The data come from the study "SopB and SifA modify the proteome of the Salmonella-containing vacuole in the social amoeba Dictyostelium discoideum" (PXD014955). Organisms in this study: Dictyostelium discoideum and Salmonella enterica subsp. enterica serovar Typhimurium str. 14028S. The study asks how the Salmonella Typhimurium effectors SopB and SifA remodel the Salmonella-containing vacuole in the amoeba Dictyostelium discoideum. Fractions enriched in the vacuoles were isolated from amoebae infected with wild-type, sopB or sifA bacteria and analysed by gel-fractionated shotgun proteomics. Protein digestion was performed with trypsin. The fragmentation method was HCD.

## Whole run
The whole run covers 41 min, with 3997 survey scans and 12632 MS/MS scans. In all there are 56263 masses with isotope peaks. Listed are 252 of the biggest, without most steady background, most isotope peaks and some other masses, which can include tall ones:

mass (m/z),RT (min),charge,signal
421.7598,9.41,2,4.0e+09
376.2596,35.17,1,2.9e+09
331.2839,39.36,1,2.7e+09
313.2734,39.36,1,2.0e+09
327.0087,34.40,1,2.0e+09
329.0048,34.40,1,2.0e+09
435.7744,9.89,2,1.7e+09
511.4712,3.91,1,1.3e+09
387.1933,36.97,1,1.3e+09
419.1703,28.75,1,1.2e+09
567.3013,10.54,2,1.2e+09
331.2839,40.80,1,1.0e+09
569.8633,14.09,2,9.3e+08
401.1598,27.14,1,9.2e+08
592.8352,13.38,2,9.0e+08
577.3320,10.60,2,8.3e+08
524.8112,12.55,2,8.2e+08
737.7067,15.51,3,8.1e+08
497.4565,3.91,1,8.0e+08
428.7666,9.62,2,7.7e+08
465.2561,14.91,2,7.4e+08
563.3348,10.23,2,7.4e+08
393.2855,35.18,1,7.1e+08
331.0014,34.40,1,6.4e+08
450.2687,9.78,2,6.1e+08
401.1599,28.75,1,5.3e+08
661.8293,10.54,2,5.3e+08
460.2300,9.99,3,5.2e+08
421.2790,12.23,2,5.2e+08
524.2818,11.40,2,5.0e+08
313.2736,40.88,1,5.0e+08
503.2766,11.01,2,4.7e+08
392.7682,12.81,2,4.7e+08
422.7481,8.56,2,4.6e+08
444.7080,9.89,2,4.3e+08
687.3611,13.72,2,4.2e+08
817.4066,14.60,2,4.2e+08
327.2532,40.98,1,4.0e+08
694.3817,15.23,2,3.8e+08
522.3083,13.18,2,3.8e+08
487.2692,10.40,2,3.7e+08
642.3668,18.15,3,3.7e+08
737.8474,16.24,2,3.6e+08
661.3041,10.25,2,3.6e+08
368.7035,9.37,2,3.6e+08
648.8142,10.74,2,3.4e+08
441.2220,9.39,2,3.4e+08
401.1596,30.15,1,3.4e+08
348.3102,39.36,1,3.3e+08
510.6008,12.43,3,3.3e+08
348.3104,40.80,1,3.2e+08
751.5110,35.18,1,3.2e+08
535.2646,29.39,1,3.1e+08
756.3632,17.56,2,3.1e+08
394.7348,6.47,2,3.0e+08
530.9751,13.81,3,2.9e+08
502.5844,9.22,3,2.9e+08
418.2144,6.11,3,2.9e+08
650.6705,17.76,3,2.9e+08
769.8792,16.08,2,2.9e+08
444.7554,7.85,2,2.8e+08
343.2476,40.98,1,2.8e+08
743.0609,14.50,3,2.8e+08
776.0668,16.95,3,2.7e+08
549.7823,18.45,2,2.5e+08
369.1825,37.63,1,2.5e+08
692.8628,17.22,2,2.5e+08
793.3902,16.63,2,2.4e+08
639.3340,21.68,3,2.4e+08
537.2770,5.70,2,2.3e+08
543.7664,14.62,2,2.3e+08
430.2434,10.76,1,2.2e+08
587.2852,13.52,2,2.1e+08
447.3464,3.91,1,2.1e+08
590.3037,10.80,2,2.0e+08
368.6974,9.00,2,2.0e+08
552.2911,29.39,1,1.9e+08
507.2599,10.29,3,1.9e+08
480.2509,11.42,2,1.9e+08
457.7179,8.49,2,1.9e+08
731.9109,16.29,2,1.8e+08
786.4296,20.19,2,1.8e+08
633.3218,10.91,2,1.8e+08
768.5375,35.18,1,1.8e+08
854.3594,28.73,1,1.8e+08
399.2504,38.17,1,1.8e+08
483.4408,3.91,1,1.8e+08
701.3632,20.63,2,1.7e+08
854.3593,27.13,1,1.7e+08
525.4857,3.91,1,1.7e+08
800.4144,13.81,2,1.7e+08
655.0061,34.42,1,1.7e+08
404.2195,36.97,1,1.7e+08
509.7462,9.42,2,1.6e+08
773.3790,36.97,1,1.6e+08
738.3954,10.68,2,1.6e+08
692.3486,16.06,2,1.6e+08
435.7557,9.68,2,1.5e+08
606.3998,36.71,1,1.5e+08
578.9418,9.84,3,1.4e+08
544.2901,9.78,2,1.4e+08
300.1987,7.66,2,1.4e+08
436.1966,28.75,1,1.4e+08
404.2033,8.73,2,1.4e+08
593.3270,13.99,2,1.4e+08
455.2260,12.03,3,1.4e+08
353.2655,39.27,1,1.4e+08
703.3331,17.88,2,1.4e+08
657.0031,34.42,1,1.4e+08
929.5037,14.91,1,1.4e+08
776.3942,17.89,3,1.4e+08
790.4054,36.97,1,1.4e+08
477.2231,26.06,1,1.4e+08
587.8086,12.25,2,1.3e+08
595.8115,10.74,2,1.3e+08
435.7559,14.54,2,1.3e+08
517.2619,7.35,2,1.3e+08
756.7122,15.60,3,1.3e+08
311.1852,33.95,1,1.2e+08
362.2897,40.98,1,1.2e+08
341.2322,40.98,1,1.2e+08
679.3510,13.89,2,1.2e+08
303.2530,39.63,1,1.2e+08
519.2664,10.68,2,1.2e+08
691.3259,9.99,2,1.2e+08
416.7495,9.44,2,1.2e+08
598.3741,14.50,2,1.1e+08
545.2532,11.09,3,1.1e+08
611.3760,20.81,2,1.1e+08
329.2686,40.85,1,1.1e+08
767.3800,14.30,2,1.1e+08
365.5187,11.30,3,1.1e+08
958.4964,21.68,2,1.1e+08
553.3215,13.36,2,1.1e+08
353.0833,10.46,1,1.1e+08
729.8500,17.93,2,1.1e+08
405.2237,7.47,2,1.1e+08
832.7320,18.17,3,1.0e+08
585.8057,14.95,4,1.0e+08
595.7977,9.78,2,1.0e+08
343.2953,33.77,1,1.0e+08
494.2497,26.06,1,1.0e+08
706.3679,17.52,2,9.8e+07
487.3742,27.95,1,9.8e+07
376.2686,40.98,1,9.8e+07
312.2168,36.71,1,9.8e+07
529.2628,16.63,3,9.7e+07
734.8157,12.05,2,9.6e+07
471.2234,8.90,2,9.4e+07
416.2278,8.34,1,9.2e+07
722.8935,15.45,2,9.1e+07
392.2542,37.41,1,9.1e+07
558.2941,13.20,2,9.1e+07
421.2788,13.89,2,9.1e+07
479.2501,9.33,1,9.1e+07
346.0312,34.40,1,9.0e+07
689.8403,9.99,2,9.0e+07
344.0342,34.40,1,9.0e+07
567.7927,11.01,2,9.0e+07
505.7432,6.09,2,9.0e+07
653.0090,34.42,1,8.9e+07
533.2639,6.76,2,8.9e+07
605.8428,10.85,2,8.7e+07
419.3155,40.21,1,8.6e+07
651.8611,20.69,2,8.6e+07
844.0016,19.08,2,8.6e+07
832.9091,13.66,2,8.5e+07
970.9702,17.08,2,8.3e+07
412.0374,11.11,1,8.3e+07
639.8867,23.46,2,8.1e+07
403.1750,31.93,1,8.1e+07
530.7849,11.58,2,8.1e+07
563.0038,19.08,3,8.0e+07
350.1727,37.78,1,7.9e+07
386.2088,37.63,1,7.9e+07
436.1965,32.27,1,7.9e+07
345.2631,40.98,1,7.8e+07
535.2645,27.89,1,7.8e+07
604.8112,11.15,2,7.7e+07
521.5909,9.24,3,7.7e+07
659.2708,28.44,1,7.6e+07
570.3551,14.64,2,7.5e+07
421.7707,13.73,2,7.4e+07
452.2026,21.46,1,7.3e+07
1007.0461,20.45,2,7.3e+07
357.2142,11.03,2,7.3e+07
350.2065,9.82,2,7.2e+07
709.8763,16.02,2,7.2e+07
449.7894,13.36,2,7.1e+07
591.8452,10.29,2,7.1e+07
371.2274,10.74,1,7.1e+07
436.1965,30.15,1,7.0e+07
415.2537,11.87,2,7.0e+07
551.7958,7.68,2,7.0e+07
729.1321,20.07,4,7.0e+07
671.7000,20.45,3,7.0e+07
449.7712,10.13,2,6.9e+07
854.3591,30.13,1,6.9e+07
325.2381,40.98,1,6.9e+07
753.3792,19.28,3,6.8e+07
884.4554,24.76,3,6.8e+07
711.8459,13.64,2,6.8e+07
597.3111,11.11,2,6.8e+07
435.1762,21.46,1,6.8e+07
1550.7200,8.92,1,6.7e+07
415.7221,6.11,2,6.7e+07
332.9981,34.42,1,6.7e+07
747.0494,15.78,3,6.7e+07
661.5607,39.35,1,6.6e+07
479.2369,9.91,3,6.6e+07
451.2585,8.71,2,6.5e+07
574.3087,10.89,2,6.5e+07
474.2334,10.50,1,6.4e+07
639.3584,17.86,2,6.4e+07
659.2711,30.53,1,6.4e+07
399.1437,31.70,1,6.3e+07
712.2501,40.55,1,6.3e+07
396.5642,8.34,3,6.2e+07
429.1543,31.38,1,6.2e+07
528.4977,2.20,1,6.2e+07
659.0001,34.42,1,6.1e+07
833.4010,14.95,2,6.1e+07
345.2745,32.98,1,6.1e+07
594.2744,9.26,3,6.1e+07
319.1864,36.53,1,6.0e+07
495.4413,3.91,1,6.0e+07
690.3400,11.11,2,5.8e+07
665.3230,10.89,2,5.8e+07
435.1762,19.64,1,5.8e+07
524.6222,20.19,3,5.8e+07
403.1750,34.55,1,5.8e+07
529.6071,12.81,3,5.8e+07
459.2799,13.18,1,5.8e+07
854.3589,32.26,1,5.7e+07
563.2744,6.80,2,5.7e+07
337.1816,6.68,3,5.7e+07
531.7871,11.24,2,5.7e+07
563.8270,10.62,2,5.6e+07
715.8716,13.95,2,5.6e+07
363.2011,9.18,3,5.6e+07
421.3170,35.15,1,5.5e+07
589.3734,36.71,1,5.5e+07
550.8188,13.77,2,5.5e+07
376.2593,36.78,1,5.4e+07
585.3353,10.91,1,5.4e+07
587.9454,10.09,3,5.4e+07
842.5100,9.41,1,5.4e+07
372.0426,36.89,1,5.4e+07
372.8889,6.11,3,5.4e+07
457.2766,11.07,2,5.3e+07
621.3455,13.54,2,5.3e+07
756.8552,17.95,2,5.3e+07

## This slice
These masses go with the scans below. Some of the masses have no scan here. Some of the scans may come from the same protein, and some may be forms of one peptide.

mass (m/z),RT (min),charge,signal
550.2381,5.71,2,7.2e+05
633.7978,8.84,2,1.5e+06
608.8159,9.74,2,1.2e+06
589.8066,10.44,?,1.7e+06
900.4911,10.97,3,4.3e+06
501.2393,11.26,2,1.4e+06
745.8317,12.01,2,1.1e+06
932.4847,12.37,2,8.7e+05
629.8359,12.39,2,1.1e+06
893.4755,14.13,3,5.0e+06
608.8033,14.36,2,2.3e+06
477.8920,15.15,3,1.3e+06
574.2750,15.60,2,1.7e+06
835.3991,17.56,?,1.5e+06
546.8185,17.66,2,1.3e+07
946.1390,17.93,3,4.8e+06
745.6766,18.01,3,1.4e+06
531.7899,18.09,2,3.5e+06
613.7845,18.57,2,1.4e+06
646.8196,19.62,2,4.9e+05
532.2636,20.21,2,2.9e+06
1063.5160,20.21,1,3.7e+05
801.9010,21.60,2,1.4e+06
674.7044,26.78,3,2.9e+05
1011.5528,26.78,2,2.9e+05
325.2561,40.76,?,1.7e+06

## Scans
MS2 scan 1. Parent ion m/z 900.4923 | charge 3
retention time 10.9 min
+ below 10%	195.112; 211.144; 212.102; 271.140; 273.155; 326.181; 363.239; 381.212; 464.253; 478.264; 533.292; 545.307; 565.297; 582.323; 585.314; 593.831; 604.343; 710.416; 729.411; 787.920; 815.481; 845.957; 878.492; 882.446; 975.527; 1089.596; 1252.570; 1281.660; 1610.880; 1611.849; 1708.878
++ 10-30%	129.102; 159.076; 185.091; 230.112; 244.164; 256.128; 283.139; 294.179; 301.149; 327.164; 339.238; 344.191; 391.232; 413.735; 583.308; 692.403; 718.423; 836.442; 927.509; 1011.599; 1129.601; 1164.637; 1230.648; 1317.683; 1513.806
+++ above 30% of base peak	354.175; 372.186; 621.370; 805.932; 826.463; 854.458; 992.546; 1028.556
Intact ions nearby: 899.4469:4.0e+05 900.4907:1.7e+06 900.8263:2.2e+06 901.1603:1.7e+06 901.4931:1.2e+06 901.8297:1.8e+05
Plausible peptides:
1) TGAAAPLKPANPPPVSTTTTPPVSTTPK	99%
Protein: Protein CARMIL (carmil, Q95VZ3)
Annotation:
- 244.164: y2+
- 533.292: y5+
- 729.411: y7+
- 826.463: y8+
- 413.735: y8++
- 927.509: y9+
- 1028.556: y10+
- 1129.601: y11+
- 1230.648: y12+
- 1317.683: y13+
- 1513.806: y15+
- 805.932: y16++
- 854.458: y17++
- 1164.637: y23++
- 159.076: b2+
- 230.112: b3+
- 301.149: b4+
- 372.186: b5+
- 582.323: b7+
- 710.416: b8+
- 992.546: b11+
- 1089.596: b12+
- 545.307: b12++
- 593.831: b13++
- 129.102: y1-H2O+
- 212.102: b3-H2O+
- 283.139: b4-H2O+
- 354.175: b5-H2O+
- 692.403: b8-H2O+
- 975.527: b11-NH3+
- 585.314: b13-NH3++
- 273.155: a4+
- 344.191: a5+
- 195.112: int. PP
- 211.144: int. PL
- 271.140: int. GAAA
- 294.179: int. PPV
- 339.238: int. PLK
- 381.212: int. PPVS
- 391.232: int. PPPV
- 478.264: int. PPPVS
- 583.308: int. PPVSTT
- 621.370: int. PLKPAN

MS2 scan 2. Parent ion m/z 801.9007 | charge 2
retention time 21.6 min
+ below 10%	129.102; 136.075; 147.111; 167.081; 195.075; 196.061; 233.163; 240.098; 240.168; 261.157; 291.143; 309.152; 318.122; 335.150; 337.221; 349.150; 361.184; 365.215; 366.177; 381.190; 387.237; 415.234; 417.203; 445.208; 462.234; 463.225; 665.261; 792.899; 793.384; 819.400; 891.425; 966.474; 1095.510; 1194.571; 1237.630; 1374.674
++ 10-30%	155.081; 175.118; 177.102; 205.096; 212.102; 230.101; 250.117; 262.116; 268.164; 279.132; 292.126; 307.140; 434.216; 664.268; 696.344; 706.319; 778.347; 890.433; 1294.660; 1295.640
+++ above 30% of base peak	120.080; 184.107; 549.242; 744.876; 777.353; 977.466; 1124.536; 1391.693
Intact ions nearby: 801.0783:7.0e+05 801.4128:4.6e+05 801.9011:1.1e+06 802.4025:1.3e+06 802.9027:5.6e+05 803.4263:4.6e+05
Plausible peptides:
1) NPPGIFSILDDVC(cam)R	99%
Protein: Myosin IC heavy chain (myoC, P42522)
Annotation:
- 175.118: y1+
- 335.150: y2+
- 434.216: y3+
- 549.242: y4+
- 664.268: y5+
- 777.353: y6+
- 890.433: y7+
- 977.466: y8+
- 1124.536: y9+
- 1237.630: y10+
- 1391.693: y12+
- 696.344: y12++
- 744.876: y13++
- 212.102: b2+
- 309.152: b3+
- 366.177: b4+
- 318.122: y2-NH3+
- 1374.674: y12-NH3+
- 195.075: b2-NH3+
- 291.143: b3-H2O+
- 292.126: b3-NH3+
- 349.150: b4-NH3+
- 462.234: b5-NH3+
- 184.107: a2+
- 792.899: prec-H2O++
- 793.384: prec-NH3++
- 155.081: int. PG
- 233.163: int. IF-CO
- 261.157: int. IF
- 268.164: int. PGI
- 365.215: int. PPGI
- 415.234: int. PGIF
- 120.080: Imm-F

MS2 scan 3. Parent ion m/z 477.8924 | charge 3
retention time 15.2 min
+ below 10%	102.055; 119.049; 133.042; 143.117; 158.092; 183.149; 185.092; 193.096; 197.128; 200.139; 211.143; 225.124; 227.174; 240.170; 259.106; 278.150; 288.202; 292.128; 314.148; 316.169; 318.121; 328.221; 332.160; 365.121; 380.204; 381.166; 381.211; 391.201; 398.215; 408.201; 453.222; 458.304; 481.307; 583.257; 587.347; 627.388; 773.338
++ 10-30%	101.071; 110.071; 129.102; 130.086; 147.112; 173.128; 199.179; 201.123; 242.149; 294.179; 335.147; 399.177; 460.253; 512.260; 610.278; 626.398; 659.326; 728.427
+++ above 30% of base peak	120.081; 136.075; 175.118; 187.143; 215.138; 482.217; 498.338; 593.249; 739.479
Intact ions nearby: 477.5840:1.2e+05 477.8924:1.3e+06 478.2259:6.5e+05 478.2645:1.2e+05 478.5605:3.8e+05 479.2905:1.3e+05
Plausible peptides:
1) NFHIFYQFC(cam)R	99%
Protein: Myosin IC heavy chain (myoC, P42522)
Annotation:
- 175.118: y1+
- 335.147: y2+
- 482.217: y3+
- 610.278: y4+
- 773.338: y5+
- 399.177: b3+
- 512.260: b4+
- 659.326: b5+
- 158.092: y1-NH3+
- 318.121: y2-NH3+
- 593.249: y4-NH3+
- 381.166: b3-H2O+
- 292.128: int. YQ
- 398.215: int. FHI
- 101.071: Imm-Q
- 110.071: Imm-H
- 120.081: Imm-F
- 133.042: Imm-C(cam)
- 136.075: Imm-Y

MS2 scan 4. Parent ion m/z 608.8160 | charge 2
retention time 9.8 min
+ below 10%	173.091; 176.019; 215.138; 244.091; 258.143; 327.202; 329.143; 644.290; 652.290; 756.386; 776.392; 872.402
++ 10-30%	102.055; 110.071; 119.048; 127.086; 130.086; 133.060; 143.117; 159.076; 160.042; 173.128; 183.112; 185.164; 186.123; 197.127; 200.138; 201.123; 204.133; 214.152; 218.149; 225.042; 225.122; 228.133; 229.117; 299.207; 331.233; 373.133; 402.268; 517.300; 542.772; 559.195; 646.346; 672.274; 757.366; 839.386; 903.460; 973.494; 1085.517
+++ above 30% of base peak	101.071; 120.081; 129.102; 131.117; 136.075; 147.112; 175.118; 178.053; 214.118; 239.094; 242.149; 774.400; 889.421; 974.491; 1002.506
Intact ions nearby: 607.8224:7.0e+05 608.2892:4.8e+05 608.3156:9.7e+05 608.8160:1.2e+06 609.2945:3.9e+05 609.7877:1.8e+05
Plausible peptides:
1) GGVIDQEDAIAK picked at isotope +1	99%
Protein: U3 snoRNP protein (sas10, Q55CP1)
Annotation:
- 147.112: y1+
- 218.149: y2+
- 331.233: y3+
- 402.268: y4+
- 517.300: y5+
- 646.346: y6+
- 774.400: y7+
- 889.421: y8+
- 1002.506: y9+
- 214.118: b3+
- 327.202: b4+
- 129.102: y1-H2O+
- 130.086: y1-NH3+
- 200.138: y2-H2O+
- 201.123: y2-NH3+
- 756.386: y7-H2O+
- 757.366: y7-NH3+
- 872.402: y8-NH3+
- 542.772: y10-NH3++
- 186.123: a3+
- 299.207: a4+
- 373.133: int. DQE
- 101.071: Imm-Q
- 102.055: Imm-E

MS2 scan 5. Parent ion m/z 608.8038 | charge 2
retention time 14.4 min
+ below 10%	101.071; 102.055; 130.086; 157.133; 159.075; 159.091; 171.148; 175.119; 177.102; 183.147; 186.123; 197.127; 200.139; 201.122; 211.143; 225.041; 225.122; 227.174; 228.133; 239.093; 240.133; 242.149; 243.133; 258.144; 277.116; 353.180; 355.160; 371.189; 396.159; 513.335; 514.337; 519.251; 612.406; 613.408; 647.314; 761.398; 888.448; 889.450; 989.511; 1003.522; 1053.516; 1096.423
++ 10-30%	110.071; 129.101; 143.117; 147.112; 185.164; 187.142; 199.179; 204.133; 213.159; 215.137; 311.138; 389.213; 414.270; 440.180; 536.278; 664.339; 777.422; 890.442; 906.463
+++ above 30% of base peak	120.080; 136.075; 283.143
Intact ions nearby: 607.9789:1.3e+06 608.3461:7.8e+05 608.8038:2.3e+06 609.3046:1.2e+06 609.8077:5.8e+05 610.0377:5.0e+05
Plausible peptides:
1) YFEIQFNQK	99%
Protein: Myosin IC heavy chain (myoC, P42522)
Annotation:
- 147.112: y1+
- 389.213: y3+
- 536.278: y4+
- 664.339: y5+
- 777.422: y6+
- 906.463: y7+
- 311.138: b2+
- 440.180: b3+
- 129.101: y1-H2O+
- 130.086: y1-NH3+
- 258.144: y2-NH3+
- 519.251: y4-NH3+
- 647.314: y5-NH3+
- 888.448: y7-H2O+
- 283.143: a2+
- 215.137: int. EI-CO
- 225.122: int. EI-H2O
- 242.149: int. IQ
- 243.133: int. EI
- 277.116: int. FE
- 353.180: int. EIQ-H2O
- 371.189: int. EIQ
- 101.071: Imm-Q
- 102.055: Imm-E
- 120.080: Imm-F
- 136.075: Imm-Y
- 889.450: y7-H2O+ iso1

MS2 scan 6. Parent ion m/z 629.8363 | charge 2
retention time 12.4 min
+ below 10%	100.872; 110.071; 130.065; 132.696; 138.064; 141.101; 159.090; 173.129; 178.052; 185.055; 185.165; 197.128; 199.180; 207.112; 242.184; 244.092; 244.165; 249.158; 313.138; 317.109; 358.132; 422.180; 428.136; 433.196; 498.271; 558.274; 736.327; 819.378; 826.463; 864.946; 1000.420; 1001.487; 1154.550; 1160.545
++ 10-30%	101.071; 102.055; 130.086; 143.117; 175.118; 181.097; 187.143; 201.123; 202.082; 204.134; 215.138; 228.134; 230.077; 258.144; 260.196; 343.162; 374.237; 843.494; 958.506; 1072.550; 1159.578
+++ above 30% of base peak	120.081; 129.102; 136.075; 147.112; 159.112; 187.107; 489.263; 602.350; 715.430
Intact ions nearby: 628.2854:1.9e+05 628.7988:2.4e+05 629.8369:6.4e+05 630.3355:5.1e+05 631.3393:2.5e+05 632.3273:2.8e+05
Plausible peptides:
1) VSNDQILDNLK	99%
Protein: Myosin IC heavy chain (myoC, P42522)
Annotation:
- 147.112: y1+
- 260.196: y2+
- 374.237: y3+
- 489.263: y4+
- 602.350: y5+
- 715.430: y6+
- 843.494: y7+
- 958.506: y8+
- 1072.550: y9+
- 1159.578: y10+
- 187.107: b2+
- 129.102: y1-H2O+
- 130.086: y1-NH3+
- 242.184: y2-H2O+
- 826.463: y7-NH3+
- 159.112: a2+
- 317.109: int. SND
- 358.132: int. NDQ
- 101.071: Imm-Q

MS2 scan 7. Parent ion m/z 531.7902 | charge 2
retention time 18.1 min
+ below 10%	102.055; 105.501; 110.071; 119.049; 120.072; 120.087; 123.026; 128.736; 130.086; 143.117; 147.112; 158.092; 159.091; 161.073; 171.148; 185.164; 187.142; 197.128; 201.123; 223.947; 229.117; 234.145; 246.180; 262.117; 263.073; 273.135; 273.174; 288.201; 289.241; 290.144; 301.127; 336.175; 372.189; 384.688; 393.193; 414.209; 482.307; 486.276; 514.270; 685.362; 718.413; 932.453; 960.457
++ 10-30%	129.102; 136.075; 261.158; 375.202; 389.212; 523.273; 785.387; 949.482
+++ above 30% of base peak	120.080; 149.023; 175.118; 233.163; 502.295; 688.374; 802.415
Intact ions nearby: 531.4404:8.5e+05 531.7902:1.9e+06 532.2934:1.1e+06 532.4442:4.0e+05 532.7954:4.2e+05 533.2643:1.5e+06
Plausible peptides:
1) LFNWLVDR	99%
Protein: Myosin IC heavy chain (myoC, P42522)
Annotation:
- 175.118: y1+
- 290.144: y2+
- 389.212: y3+
- 502.295: y4+
- 688.374: y5+
- 802.415: y6+
- 949.482: y7+
- 261.158: b2+
- 375.202: b3+
- 158.092: y1-NH3+
- 372.189: y3-NH3+
- 336.175: y5-NH3++
- 785.387: y6-NH3+
- 932.453: y7-NH3+
- 233.163: a2+
- 523.273: prec-NH3++
- 262.117: int. FN
- 273.135: int. NW-CO
- 301.127: int. NW
- 414.209: int. NWL
- 120.080: Imm-F
- 159.091: Imm-W

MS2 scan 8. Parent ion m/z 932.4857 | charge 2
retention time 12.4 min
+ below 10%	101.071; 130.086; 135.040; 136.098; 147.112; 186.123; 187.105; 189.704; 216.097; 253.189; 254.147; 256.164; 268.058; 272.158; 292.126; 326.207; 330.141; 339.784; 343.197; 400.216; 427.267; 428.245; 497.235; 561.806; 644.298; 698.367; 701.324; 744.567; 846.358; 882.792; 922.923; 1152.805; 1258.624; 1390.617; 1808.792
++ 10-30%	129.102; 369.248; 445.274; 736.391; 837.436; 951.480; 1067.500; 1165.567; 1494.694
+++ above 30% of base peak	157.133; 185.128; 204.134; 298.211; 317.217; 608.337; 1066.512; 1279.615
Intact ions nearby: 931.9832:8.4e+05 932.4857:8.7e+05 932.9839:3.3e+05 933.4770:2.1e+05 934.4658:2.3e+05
Plausible peptides:
1) AILASQNVDNTQYQIGK picked at isotope +1	99%
Protein: Myosin IC heavy chain (myoC, P42522)
Annotation:
- 147.112: y1+
- 204.134: y2+
- 317.217: y3+
- 445.274: y4+
- 608.337: y5+
- 736.391: y6+
- 837.436: y7+
- 951.480: y8+
- 1066.512: y9+
- 1165.567: y10+
- 1279.615: y11+
- 1494.694: y13+
- 185.128: b2+
- 298.211: b3+
- 369.248: b4+
- 698.367: b7+
- 129.102: y1-H2O+
- 130.086: y1-NH3+
- 186.123: y2-H2O+
- 187.105: y2-NH3+
- 427.267: y4-H2O+
- 428.245: y4-NH3+
- 157.133: a2+
- 216.097: int. SQ
- 254.147: int. LAS-H2O
- 272.158: int. LAS
- 292.126: int. QY
- 330.141: int. SQN
- 400.216: int. LASQ
- 101.071: Imm-Q

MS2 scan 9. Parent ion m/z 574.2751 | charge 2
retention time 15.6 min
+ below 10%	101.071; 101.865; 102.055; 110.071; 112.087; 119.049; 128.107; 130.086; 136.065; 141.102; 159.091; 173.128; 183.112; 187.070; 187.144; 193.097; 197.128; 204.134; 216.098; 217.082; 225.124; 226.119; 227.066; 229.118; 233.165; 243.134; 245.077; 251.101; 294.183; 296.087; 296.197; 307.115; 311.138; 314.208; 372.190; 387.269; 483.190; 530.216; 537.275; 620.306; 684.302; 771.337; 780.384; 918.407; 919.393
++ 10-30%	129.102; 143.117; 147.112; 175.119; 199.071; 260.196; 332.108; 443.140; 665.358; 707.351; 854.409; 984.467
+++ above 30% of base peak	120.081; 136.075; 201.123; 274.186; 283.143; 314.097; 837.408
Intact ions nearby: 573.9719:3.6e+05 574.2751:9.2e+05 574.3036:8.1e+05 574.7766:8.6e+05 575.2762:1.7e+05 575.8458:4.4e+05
Plausible peptides:
1) YFGDYLDVR	99%
Protein: Myosin IC heavy chain (myoC, P42522)
Annotation:
- 175.119: y1+
- 274.186: y2+
- 665.358: y5+
- 780.384: y6+
- 837.408: y7+
- 984.467: y8+
- 311.138: b2+
- 483.190: b4+
- 372.190: y3-NH3+
- 283.143: a2+
- 201.123: int. LD-CO
- 229.118: int. LD
- 112.087: Imm-R-NH3
- 120.081: Imm-F
- 136.075: Imm-Y

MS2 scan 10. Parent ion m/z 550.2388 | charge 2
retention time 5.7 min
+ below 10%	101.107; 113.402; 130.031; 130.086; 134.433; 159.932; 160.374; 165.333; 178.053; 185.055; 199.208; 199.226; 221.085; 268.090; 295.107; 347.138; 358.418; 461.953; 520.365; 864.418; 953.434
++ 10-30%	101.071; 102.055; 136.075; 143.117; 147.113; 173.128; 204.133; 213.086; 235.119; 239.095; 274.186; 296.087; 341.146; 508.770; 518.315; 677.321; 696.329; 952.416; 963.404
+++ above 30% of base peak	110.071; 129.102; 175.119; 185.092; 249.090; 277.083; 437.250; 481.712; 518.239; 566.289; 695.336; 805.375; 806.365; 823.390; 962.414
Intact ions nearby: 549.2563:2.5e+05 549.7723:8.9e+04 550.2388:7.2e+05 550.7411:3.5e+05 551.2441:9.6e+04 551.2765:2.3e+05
Plausible peptides:
1) M(ox)EQEEYVR	99%
Protein: Myosin IC heavy chain (myoC, P42522)
Annotation:
- 175.119: y1+
- 274.186: y2+
- 437.250: y3+
- 566.289: y4+
- 695.336: y5+
- 823.390: y6+
- 277.083: b2+
- 677.321: y5-H2O+
- 805.375: y6-H2O+
- 806.365: y6-NH3+
- 213.086: b2-CH4SO+
- 341.146: b3-CH4SO+
- 249.090: a2+
- 518.239: prec-CH4SO++
- 101.071: Imm-Q
- 102.055: Imm-E
- 136.075: Imm-Y

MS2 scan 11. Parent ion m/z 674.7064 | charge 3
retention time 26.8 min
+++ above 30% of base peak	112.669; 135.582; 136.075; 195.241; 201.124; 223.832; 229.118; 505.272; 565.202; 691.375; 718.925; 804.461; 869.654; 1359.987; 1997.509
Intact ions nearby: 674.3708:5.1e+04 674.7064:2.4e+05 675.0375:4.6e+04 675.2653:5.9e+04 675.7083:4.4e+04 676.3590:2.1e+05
Plausible peptides:
1) DIIYTNIGDVLISVNPFK picked at isotope +1	60%
Protein: Myosin IC heavy chain (myoC, P42522), if the peptide is right
Annotation:
- 691.375: y6+
- 804.461: y7+
- 229.118: b2+
- 505.272: b4+
- 201.124: a2+
- 136.075: Imm-Y

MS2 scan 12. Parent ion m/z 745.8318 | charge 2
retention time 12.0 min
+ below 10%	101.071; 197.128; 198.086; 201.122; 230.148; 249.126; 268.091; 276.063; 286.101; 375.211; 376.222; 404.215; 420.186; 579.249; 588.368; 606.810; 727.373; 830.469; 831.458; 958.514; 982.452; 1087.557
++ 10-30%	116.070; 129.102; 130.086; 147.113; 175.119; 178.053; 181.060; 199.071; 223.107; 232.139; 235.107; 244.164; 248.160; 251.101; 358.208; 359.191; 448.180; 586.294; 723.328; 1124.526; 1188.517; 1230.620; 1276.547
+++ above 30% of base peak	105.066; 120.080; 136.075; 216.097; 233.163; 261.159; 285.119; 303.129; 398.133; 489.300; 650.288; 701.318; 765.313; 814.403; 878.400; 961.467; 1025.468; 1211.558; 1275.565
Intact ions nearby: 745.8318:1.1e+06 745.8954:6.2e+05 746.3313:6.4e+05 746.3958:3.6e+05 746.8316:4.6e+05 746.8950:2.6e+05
Plausible peptides:
1) SQSYFLDAM(ox)AEGR	99%
Protein: Myosin IC heavy chain (myoC, P42522)
Annotation:
- 175.119: y1+
- 232.139: y2+
- 579.249: y5+
- 650.288: y6+
- 765.313: y7+
- 878.400: y8+
- 1025.468: y9+
- 1188.517: y10+
- 1275.565: y11+
- 216.097: b2+
- 303.129: b3+
- 586.294: y6-CH4SO+
- 701.318: y7-CH4SO+
- 814.403: y8-CH4SO+
- 961.467: y9-CH4SO+
- 1124.526: y10-CH4SO+
- 1211.558: y11-CH4SO+
- 198.086: b2-H2O+
- 199.071: b2-NH3+
- 285.119: b3-H2O+
- 286.101: b3-NH3+
- 448.180: b4-H2O+
- 101.071: Imm-Q
- 120.080: Imm-F
- 136.075: Imm-Y

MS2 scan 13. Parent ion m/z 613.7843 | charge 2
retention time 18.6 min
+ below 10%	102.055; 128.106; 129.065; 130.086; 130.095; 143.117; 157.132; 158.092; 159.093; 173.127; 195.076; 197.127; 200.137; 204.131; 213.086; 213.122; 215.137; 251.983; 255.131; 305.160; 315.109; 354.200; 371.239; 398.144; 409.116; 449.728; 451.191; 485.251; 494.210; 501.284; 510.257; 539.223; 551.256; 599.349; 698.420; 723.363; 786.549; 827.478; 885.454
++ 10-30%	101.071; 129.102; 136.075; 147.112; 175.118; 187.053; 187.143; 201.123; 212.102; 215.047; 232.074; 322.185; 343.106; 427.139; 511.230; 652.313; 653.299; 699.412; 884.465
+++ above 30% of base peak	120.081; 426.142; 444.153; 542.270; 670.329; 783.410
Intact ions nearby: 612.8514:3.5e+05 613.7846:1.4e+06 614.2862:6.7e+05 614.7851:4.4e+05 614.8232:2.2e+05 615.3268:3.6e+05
Plausible peptides:
1) C(pyrocam)AQTIQGYFR	75%
Protein: Myosin IC heavy chain (myoC, P42522), if the peptide is right
Annotation:
- 175.118: y1+
- 322.185: y2+
- 485.251: y3+
- 542.270: y4+
- 670.329: y5+
- 783.410: y6+
- 884.465: y7+
- 215.047: b2+
- 343.106: b3+
- 444.153: b4+
- 158.092: y1-NH3+
- 305.160: y2-NH3+
- 653.299: y5-NH3+
- 426.142: b4-H2O+
- 539.223: b5-H2O+
- 187.053: a2+
- 315.109: a3+
- 187.143: int. TI-CO
- 197.127: int. TI-H2O
- 215.137: int. TI
- 101.071: Imm-Q
- 120.081: Imm-F
- 136.075: Imm-Y

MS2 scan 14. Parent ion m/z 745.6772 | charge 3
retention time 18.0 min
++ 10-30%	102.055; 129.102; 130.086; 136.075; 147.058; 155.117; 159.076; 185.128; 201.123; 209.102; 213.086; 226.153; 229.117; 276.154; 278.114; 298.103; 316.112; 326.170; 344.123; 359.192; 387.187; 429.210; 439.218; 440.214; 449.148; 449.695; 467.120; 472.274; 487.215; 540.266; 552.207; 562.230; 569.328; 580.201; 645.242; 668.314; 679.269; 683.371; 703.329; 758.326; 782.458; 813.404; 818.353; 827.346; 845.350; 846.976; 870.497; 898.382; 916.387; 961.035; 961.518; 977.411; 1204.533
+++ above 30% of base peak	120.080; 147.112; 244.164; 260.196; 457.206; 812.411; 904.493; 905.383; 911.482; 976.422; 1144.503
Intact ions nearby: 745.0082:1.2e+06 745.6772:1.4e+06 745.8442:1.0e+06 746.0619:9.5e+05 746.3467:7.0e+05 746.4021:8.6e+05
Plausible peptides:
1) AHEC(cam)FISALDIASDYTYEK picked at isotope +2	99%
Protein: Protein CARMIL (carmil, Q95VZ3)
Annotation:
- 147.112: y1+
- 276.154: y2+
- 439.218: y3+
- 540.266: y4+
- 703.329: y5+
- 818.353: y6+
- 905.383: y7+
- 976.422: y8+
- 1204.533: y10+
- 209.102: b2+
- 645.242: b5+
- 758.326: b6+
- 845.350: b7+
- 916.387: b8+
- 1144.503: b10+
- 129.102: y1-H2O+
- 130.086: y1-NH3+
- 827.346: b7-H2O+
- 898.382: b8-H2O+
- 449.695: b8-H2O++
- 387.187: int. SALD
- 102.055: Imm-E
- 120.080: Imm-F
- 136.075: Imm-Y

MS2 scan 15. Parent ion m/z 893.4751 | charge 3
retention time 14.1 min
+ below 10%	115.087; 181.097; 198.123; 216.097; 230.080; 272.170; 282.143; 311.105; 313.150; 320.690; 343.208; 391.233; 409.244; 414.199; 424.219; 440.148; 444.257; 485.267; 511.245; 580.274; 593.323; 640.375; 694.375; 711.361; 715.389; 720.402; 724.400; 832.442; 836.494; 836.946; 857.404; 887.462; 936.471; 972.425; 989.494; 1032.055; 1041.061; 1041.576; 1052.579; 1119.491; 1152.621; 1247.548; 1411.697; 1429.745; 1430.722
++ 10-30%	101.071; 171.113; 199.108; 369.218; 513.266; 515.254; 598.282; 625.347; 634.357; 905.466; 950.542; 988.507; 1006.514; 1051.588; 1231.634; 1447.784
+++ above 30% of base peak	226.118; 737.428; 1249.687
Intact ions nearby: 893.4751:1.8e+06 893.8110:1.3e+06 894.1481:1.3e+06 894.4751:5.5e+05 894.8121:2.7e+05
Plausible peptides:
1) SPQPTSPPITPQPTPTTNVPPVTAPR	99%
Protein: Protein CARMIL (carmil, Q95VZ3)
Annotation:
- 272.170: y2+
- 343.208: y3+
- 444.257: y4+
- 640.375: y6+
- 320.690: y6++
- 737.428: y7+
- 369.218: y7++
- 836.494: y8+
- 950.542: y9+
- 1051.588: y10+
- 1152.621: y11+
- 1249.687: y12+
- 625.347: y12++
- 1447.784: y14+
- 724.400: y14++
- 836.946: y16++
- 887.462: y17++
- 1041.061: y20++
- 313.150: b3+
- 511.245: b5+
- 598.282: b6+
- 905.466: b9+
- 1006.514: b10+
- 1231.634: b12+
- 1429.745: b14+
- 720.402: y7-NH3+
- 715.389: y14-H2O++
- 1032.055: y20-H2O++
- 580.274: b6-H2O+
- 988.507: b10-H2O+
- 989.494: b10-NH3+
- 1411.697: b14-H2O+
- 171.113: int. PT-CO
- 181.097: int. PT-H2O
- 198.123: int. PQ-CO
- 199.108: int. PT
- 216.097: int. TN
- 226.118: int. PQ
- 282.143: int. SPP
- 409.244: int. PPIT
- 414.199: int. QPTS
- 424.219: int. PQPT
- 513.266: int. PTTNV
- 593.323: int. PTSPPI
- 634.357: int. PPITPQ
- 101.071: Imm-Q

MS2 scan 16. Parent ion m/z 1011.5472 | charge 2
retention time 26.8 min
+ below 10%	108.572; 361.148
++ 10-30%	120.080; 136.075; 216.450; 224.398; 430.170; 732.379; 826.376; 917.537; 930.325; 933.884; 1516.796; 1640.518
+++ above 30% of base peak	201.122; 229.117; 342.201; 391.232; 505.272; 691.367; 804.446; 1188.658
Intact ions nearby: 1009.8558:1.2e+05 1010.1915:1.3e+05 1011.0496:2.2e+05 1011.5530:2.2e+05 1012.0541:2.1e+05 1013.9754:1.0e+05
Plausible peptides:
1) DIIYTNIGDVLISVNPFK picked at isotope +1	55%
2) DIIYTN(deam)IGDVLISVNPFK	35%
Deamidation and a 13C precursor both add about 1 Da.
Protein: Myosin IC heavy chain (myoC, P42522)
Annotation (best match):
- 391.232: y3+
- 691.367: y6+
- 804.446: y7+
- 917.537: y8+
- 1188.658: y11+
- 229.117: b2+
- 342.201: b3+
- 505.272: b4+
- 1516.796: b14+
- 201.122: a2+
- 120.080: Imm-F
- 136.075: Imm-Y

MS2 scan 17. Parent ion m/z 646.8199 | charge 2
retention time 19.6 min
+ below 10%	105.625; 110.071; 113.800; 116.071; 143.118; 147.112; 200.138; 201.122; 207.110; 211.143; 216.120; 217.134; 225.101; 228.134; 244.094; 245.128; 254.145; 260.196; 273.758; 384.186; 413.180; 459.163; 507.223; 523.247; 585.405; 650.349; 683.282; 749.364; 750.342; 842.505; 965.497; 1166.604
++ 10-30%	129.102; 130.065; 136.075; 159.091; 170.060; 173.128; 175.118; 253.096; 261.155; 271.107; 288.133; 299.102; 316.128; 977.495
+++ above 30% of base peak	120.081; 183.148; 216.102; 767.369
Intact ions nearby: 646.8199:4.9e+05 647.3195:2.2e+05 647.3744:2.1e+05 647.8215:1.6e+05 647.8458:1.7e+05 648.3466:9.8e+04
Plausible peptides:
1) WEPIPFFDNK	90%
Protein: Myosin IC heavy chain (myoC, P42522)
Annotation:
- 147.112: y1+
- 261.155: y2+
- 523.247: y4+
- 767.369: y6+
- 384.186: y6++
- 977.495: y8+
- 316.128: b2+
- 413.180: b3+
- 129.102: y1-H2O+
- 749.364: y6-H2O+
- 750.342: y6-NH3+
- 288.133: a2+
- 507.223: int. PFFD
- 120.081: Imm-F
- 159.091: Imm-W

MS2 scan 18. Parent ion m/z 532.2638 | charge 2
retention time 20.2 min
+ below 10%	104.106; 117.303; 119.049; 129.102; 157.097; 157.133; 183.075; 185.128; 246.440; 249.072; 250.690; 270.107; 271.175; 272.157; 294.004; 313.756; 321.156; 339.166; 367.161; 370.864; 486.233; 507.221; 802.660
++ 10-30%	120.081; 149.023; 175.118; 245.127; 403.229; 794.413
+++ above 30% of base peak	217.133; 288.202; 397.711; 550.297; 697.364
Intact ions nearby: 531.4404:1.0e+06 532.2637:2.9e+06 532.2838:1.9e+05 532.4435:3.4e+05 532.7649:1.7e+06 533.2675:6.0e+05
Plausible peptides:
1) (pyro)-QASPFFDLR	99%
Protein: Myosin IC heavy chain (myoC, P42522)
Annotation:
- 175.118: y1+
- 288.202: y2+
- 403.229: y3+
- 550.297: y4+
- 697.364: y5+
- 794.413: y6+
- 397.711: y6++
- 183.075: b2+
- 270.107: b3+
- 367.161: b4+
- 271.175: y2-NH3+
- 339.166: a4+
- 217.133: int. PF-CO
- 245.127: int. PF
- 507.221: int. PFFD
- 120.081: Imm-F

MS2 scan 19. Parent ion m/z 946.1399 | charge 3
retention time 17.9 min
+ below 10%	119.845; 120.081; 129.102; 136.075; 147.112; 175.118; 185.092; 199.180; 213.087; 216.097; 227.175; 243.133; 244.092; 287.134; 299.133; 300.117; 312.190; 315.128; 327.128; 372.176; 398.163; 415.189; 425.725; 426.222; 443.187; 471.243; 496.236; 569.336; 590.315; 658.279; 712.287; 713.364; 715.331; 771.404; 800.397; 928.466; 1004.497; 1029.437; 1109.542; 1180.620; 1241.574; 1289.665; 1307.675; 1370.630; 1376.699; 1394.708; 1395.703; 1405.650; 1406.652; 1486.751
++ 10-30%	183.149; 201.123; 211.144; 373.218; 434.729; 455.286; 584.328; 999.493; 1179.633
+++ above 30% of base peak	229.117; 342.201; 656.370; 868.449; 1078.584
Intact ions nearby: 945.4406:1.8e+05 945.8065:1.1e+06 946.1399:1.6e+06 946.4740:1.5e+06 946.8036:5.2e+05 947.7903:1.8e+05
Plausible peptides:
1) DLILEESQAQNEASGATPIPDSPVPTR picked at isotope +1	99%
Protein: Protein CARMIL (carmil, Q95VZ3)
Annotation:
- 175.118: y1+
- 373.218: y3+
- 569.336: y5+
- 656.370: y6+
- 771.404: y7+
- 868.449: y8+
- 434.729: y8++
- 1078.584: y10+
- 1179.633: y11+
- 590.315: y11++
- 1307.675: y13+
- 1394.708: y14+
- 229.117: b2+
- 342.201: b3+
- 455.286: b4+
- 584.328: b5+
- 713.364: b6+
- 800.397: b7+
- 928.466: b8+
- 999.493: b9+
- 1370.630: b12+
- 425.725: y8-H2O++
- 426.222: y8-NH3++
- 1289.665: y13-H2O+
- 1376.699: y14-H2O+
- 1109.542: b10-H2O+
- 201.123: a2+
- 183.149: int. PI-CO
- 185.092: int. SP
- 199.180: int. LI-CO
- 211.144: int. PI
- 213.087: int. PD
- 216.097: int. SQ
- 227.175: int. LI
- 243.133: int. LE
- 244.092: int. NE
- 287.134: int. SQA
- 300.117: int. PDS
- 312.190: int. TPI
- 315.128: int. NEA
- 372.176: int. LEE
- 415.189: int. SQAQ
- 443.187: int. AQNE
- 496.236: int. PDSPV
- 1395.703: y14+ iso1

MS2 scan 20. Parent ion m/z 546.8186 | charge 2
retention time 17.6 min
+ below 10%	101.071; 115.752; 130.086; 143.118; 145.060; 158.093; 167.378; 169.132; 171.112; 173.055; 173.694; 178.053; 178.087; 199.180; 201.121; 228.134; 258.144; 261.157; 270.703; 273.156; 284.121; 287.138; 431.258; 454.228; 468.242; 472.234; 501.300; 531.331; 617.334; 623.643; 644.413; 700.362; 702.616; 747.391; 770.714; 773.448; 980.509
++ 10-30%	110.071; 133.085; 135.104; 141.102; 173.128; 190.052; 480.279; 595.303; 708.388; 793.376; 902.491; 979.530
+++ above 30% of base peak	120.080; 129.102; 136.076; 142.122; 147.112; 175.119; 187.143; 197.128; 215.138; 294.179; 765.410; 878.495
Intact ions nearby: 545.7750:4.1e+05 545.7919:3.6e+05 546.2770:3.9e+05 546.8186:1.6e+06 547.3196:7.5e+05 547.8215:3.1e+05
Plausible peptides:
1) ITIGLDSVFK	99%
Protein: Protein CARMIL (carmil, Q95VZ3)
Annotation:
- 147.112: y1+
- 294.179: y2+
- 480.279: y4+
- 595.303: y5+
- 708.388: y6+
- 765.410: y7+
- 878.495: y8+
- 215.138: b2+
- 129.102: y1-H2O+
- 130.086: y1-NH3+
- 197.128: b2-H2O+
- 187.143: a2+
- 143.118: int. IG-CO
- 171.112: int. IG
- 120.080: Imm-F

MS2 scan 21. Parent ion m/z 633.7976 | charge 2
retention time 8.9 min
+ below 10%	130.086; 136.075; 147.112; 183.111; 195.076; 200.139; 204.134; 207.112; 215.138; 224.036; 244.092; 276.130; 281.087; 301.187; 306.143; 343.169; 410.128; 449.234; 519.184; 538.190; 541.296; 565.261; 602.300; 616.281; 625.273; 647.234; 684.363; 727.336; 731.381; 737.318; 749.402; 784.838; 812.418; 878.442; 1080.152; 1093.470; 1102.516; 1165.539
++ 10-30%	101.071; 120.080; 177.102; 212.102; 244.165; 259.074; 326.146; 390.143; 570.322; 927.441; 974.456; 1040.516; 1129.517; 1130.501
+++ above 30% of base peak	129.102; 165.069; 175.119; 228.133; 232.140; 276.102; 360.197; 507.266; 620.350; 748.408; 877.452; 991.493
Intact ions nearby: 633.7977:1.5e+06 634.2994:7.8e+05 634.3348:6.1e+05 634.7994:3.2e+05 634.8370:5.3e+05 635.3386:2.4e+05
Plausible peptides:
1) M(ox)QNEQLFQGR	99%
Protein: Myosin IC heavy chain (myoC, P42522)
Annotation:
- 175.119: y1+
- 232.140: y2+
- 360.197: y3+
- 507.266: y4+
- 620.350: y5+
- 748.408: y6+
- 877.452: y7+
- 991.493: y8+
- 276.102: b2+
- 390.143: b3+
- 519.184: b4+
- 343.169: y3-NH3+
- 731.381: y6-NH3+
- 1102.516: y9-NH3+
- 212.102: b2-CH4SO+
- 259.074: b2-NH3+
- 326.146: b3-CH4SO+
- 244.092: int. NE
- 101.071: Imm-Q
- 120.080: Imm-F

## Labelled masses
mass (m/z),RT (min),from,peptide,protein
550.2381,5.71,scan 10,M(ox)EQEEYVR,myoC
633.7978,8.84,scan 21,M(ox)QNEQLFQGR,myoC
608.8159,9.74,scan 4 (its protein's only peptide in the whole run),GGVIDQEDAIAK picked at isotope +1,sas10 (rests on one peptide)
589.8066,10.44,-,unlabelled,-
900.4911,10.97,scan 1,TGAAAPLKPANPPPVSTTTTPPVSTTPK,carmil
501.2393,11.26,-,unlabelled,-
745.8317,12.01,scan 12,SQSYFLDAM(ox)AEGR,myoC
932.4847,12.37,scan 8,AILASQNVDNTQYQIGK picked at isotope +1,myoC
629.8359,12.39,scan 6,VSNDQILDNLK,myoC
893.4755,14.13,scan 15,SPQPTSPPITPQPTPTTNVPPVTAPR,carmil
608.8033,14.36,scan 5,YFEIQFNQK,myoC
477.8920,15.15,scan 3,NFHIFYQFC(cam)R,myoC
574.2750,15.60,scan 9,YFGDYLDVR,myoC
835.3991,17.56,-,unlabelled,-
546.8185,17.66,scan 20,ITIGLDSVFK,carmil
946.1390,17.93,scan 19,DLILEESQAQNEASGATPIPDSPVPTR picked at isotope +1,carmil
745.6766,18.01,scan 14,AHEC(cam)FISALDIASDYTYEK picked at isotope +2,carmil
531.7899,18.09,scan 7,LFNWLVDR,myoC
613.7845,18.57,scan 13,C(pyrocam)AQTIQGYFR (uncertain),"myoC, if the peptide is right"
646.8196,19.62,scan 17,WEPIPFFDNK,myoC
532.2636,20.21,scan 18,(pyro)-QASPFFDLR,myoC
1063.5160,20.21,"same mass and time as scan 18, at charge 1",(pyro)-QASPFFDLR,myoC
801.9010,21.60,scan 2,NPPGIFSILDDVC(cam)R,myoC
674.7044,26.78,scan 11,DIIYTNIGDVLISVNPFK picked at isotope +1 (uncertain),"myoC, if the peptide is right"
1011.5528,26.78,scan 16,DIIYTNIGDVLISVNPFK picked at isotope +1 (uncertain),myoC
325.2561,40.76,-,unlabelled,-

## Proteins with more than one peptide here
- Scans 1, 14, 15, 19 and 20: 5 peptides of Protein CARMIL (carmil, Q95VZ3). These scans cover residues 814-923 of its 1050 residues.
- Scans 2, 3, 5, 6, 7, 8, 9, 10, 12, 16, 17, 18 and 21: 13 peptides of Myosin IC heavy chain (myoC, P42522). These scans cover residues 26-36, 42-59, 175-183, 210-219, 367-374, 427-434, 439-448, 458-471, 663-679, 753-771 and 785-806 of its 1182 residues. Scans 11 and 13 may belong here too.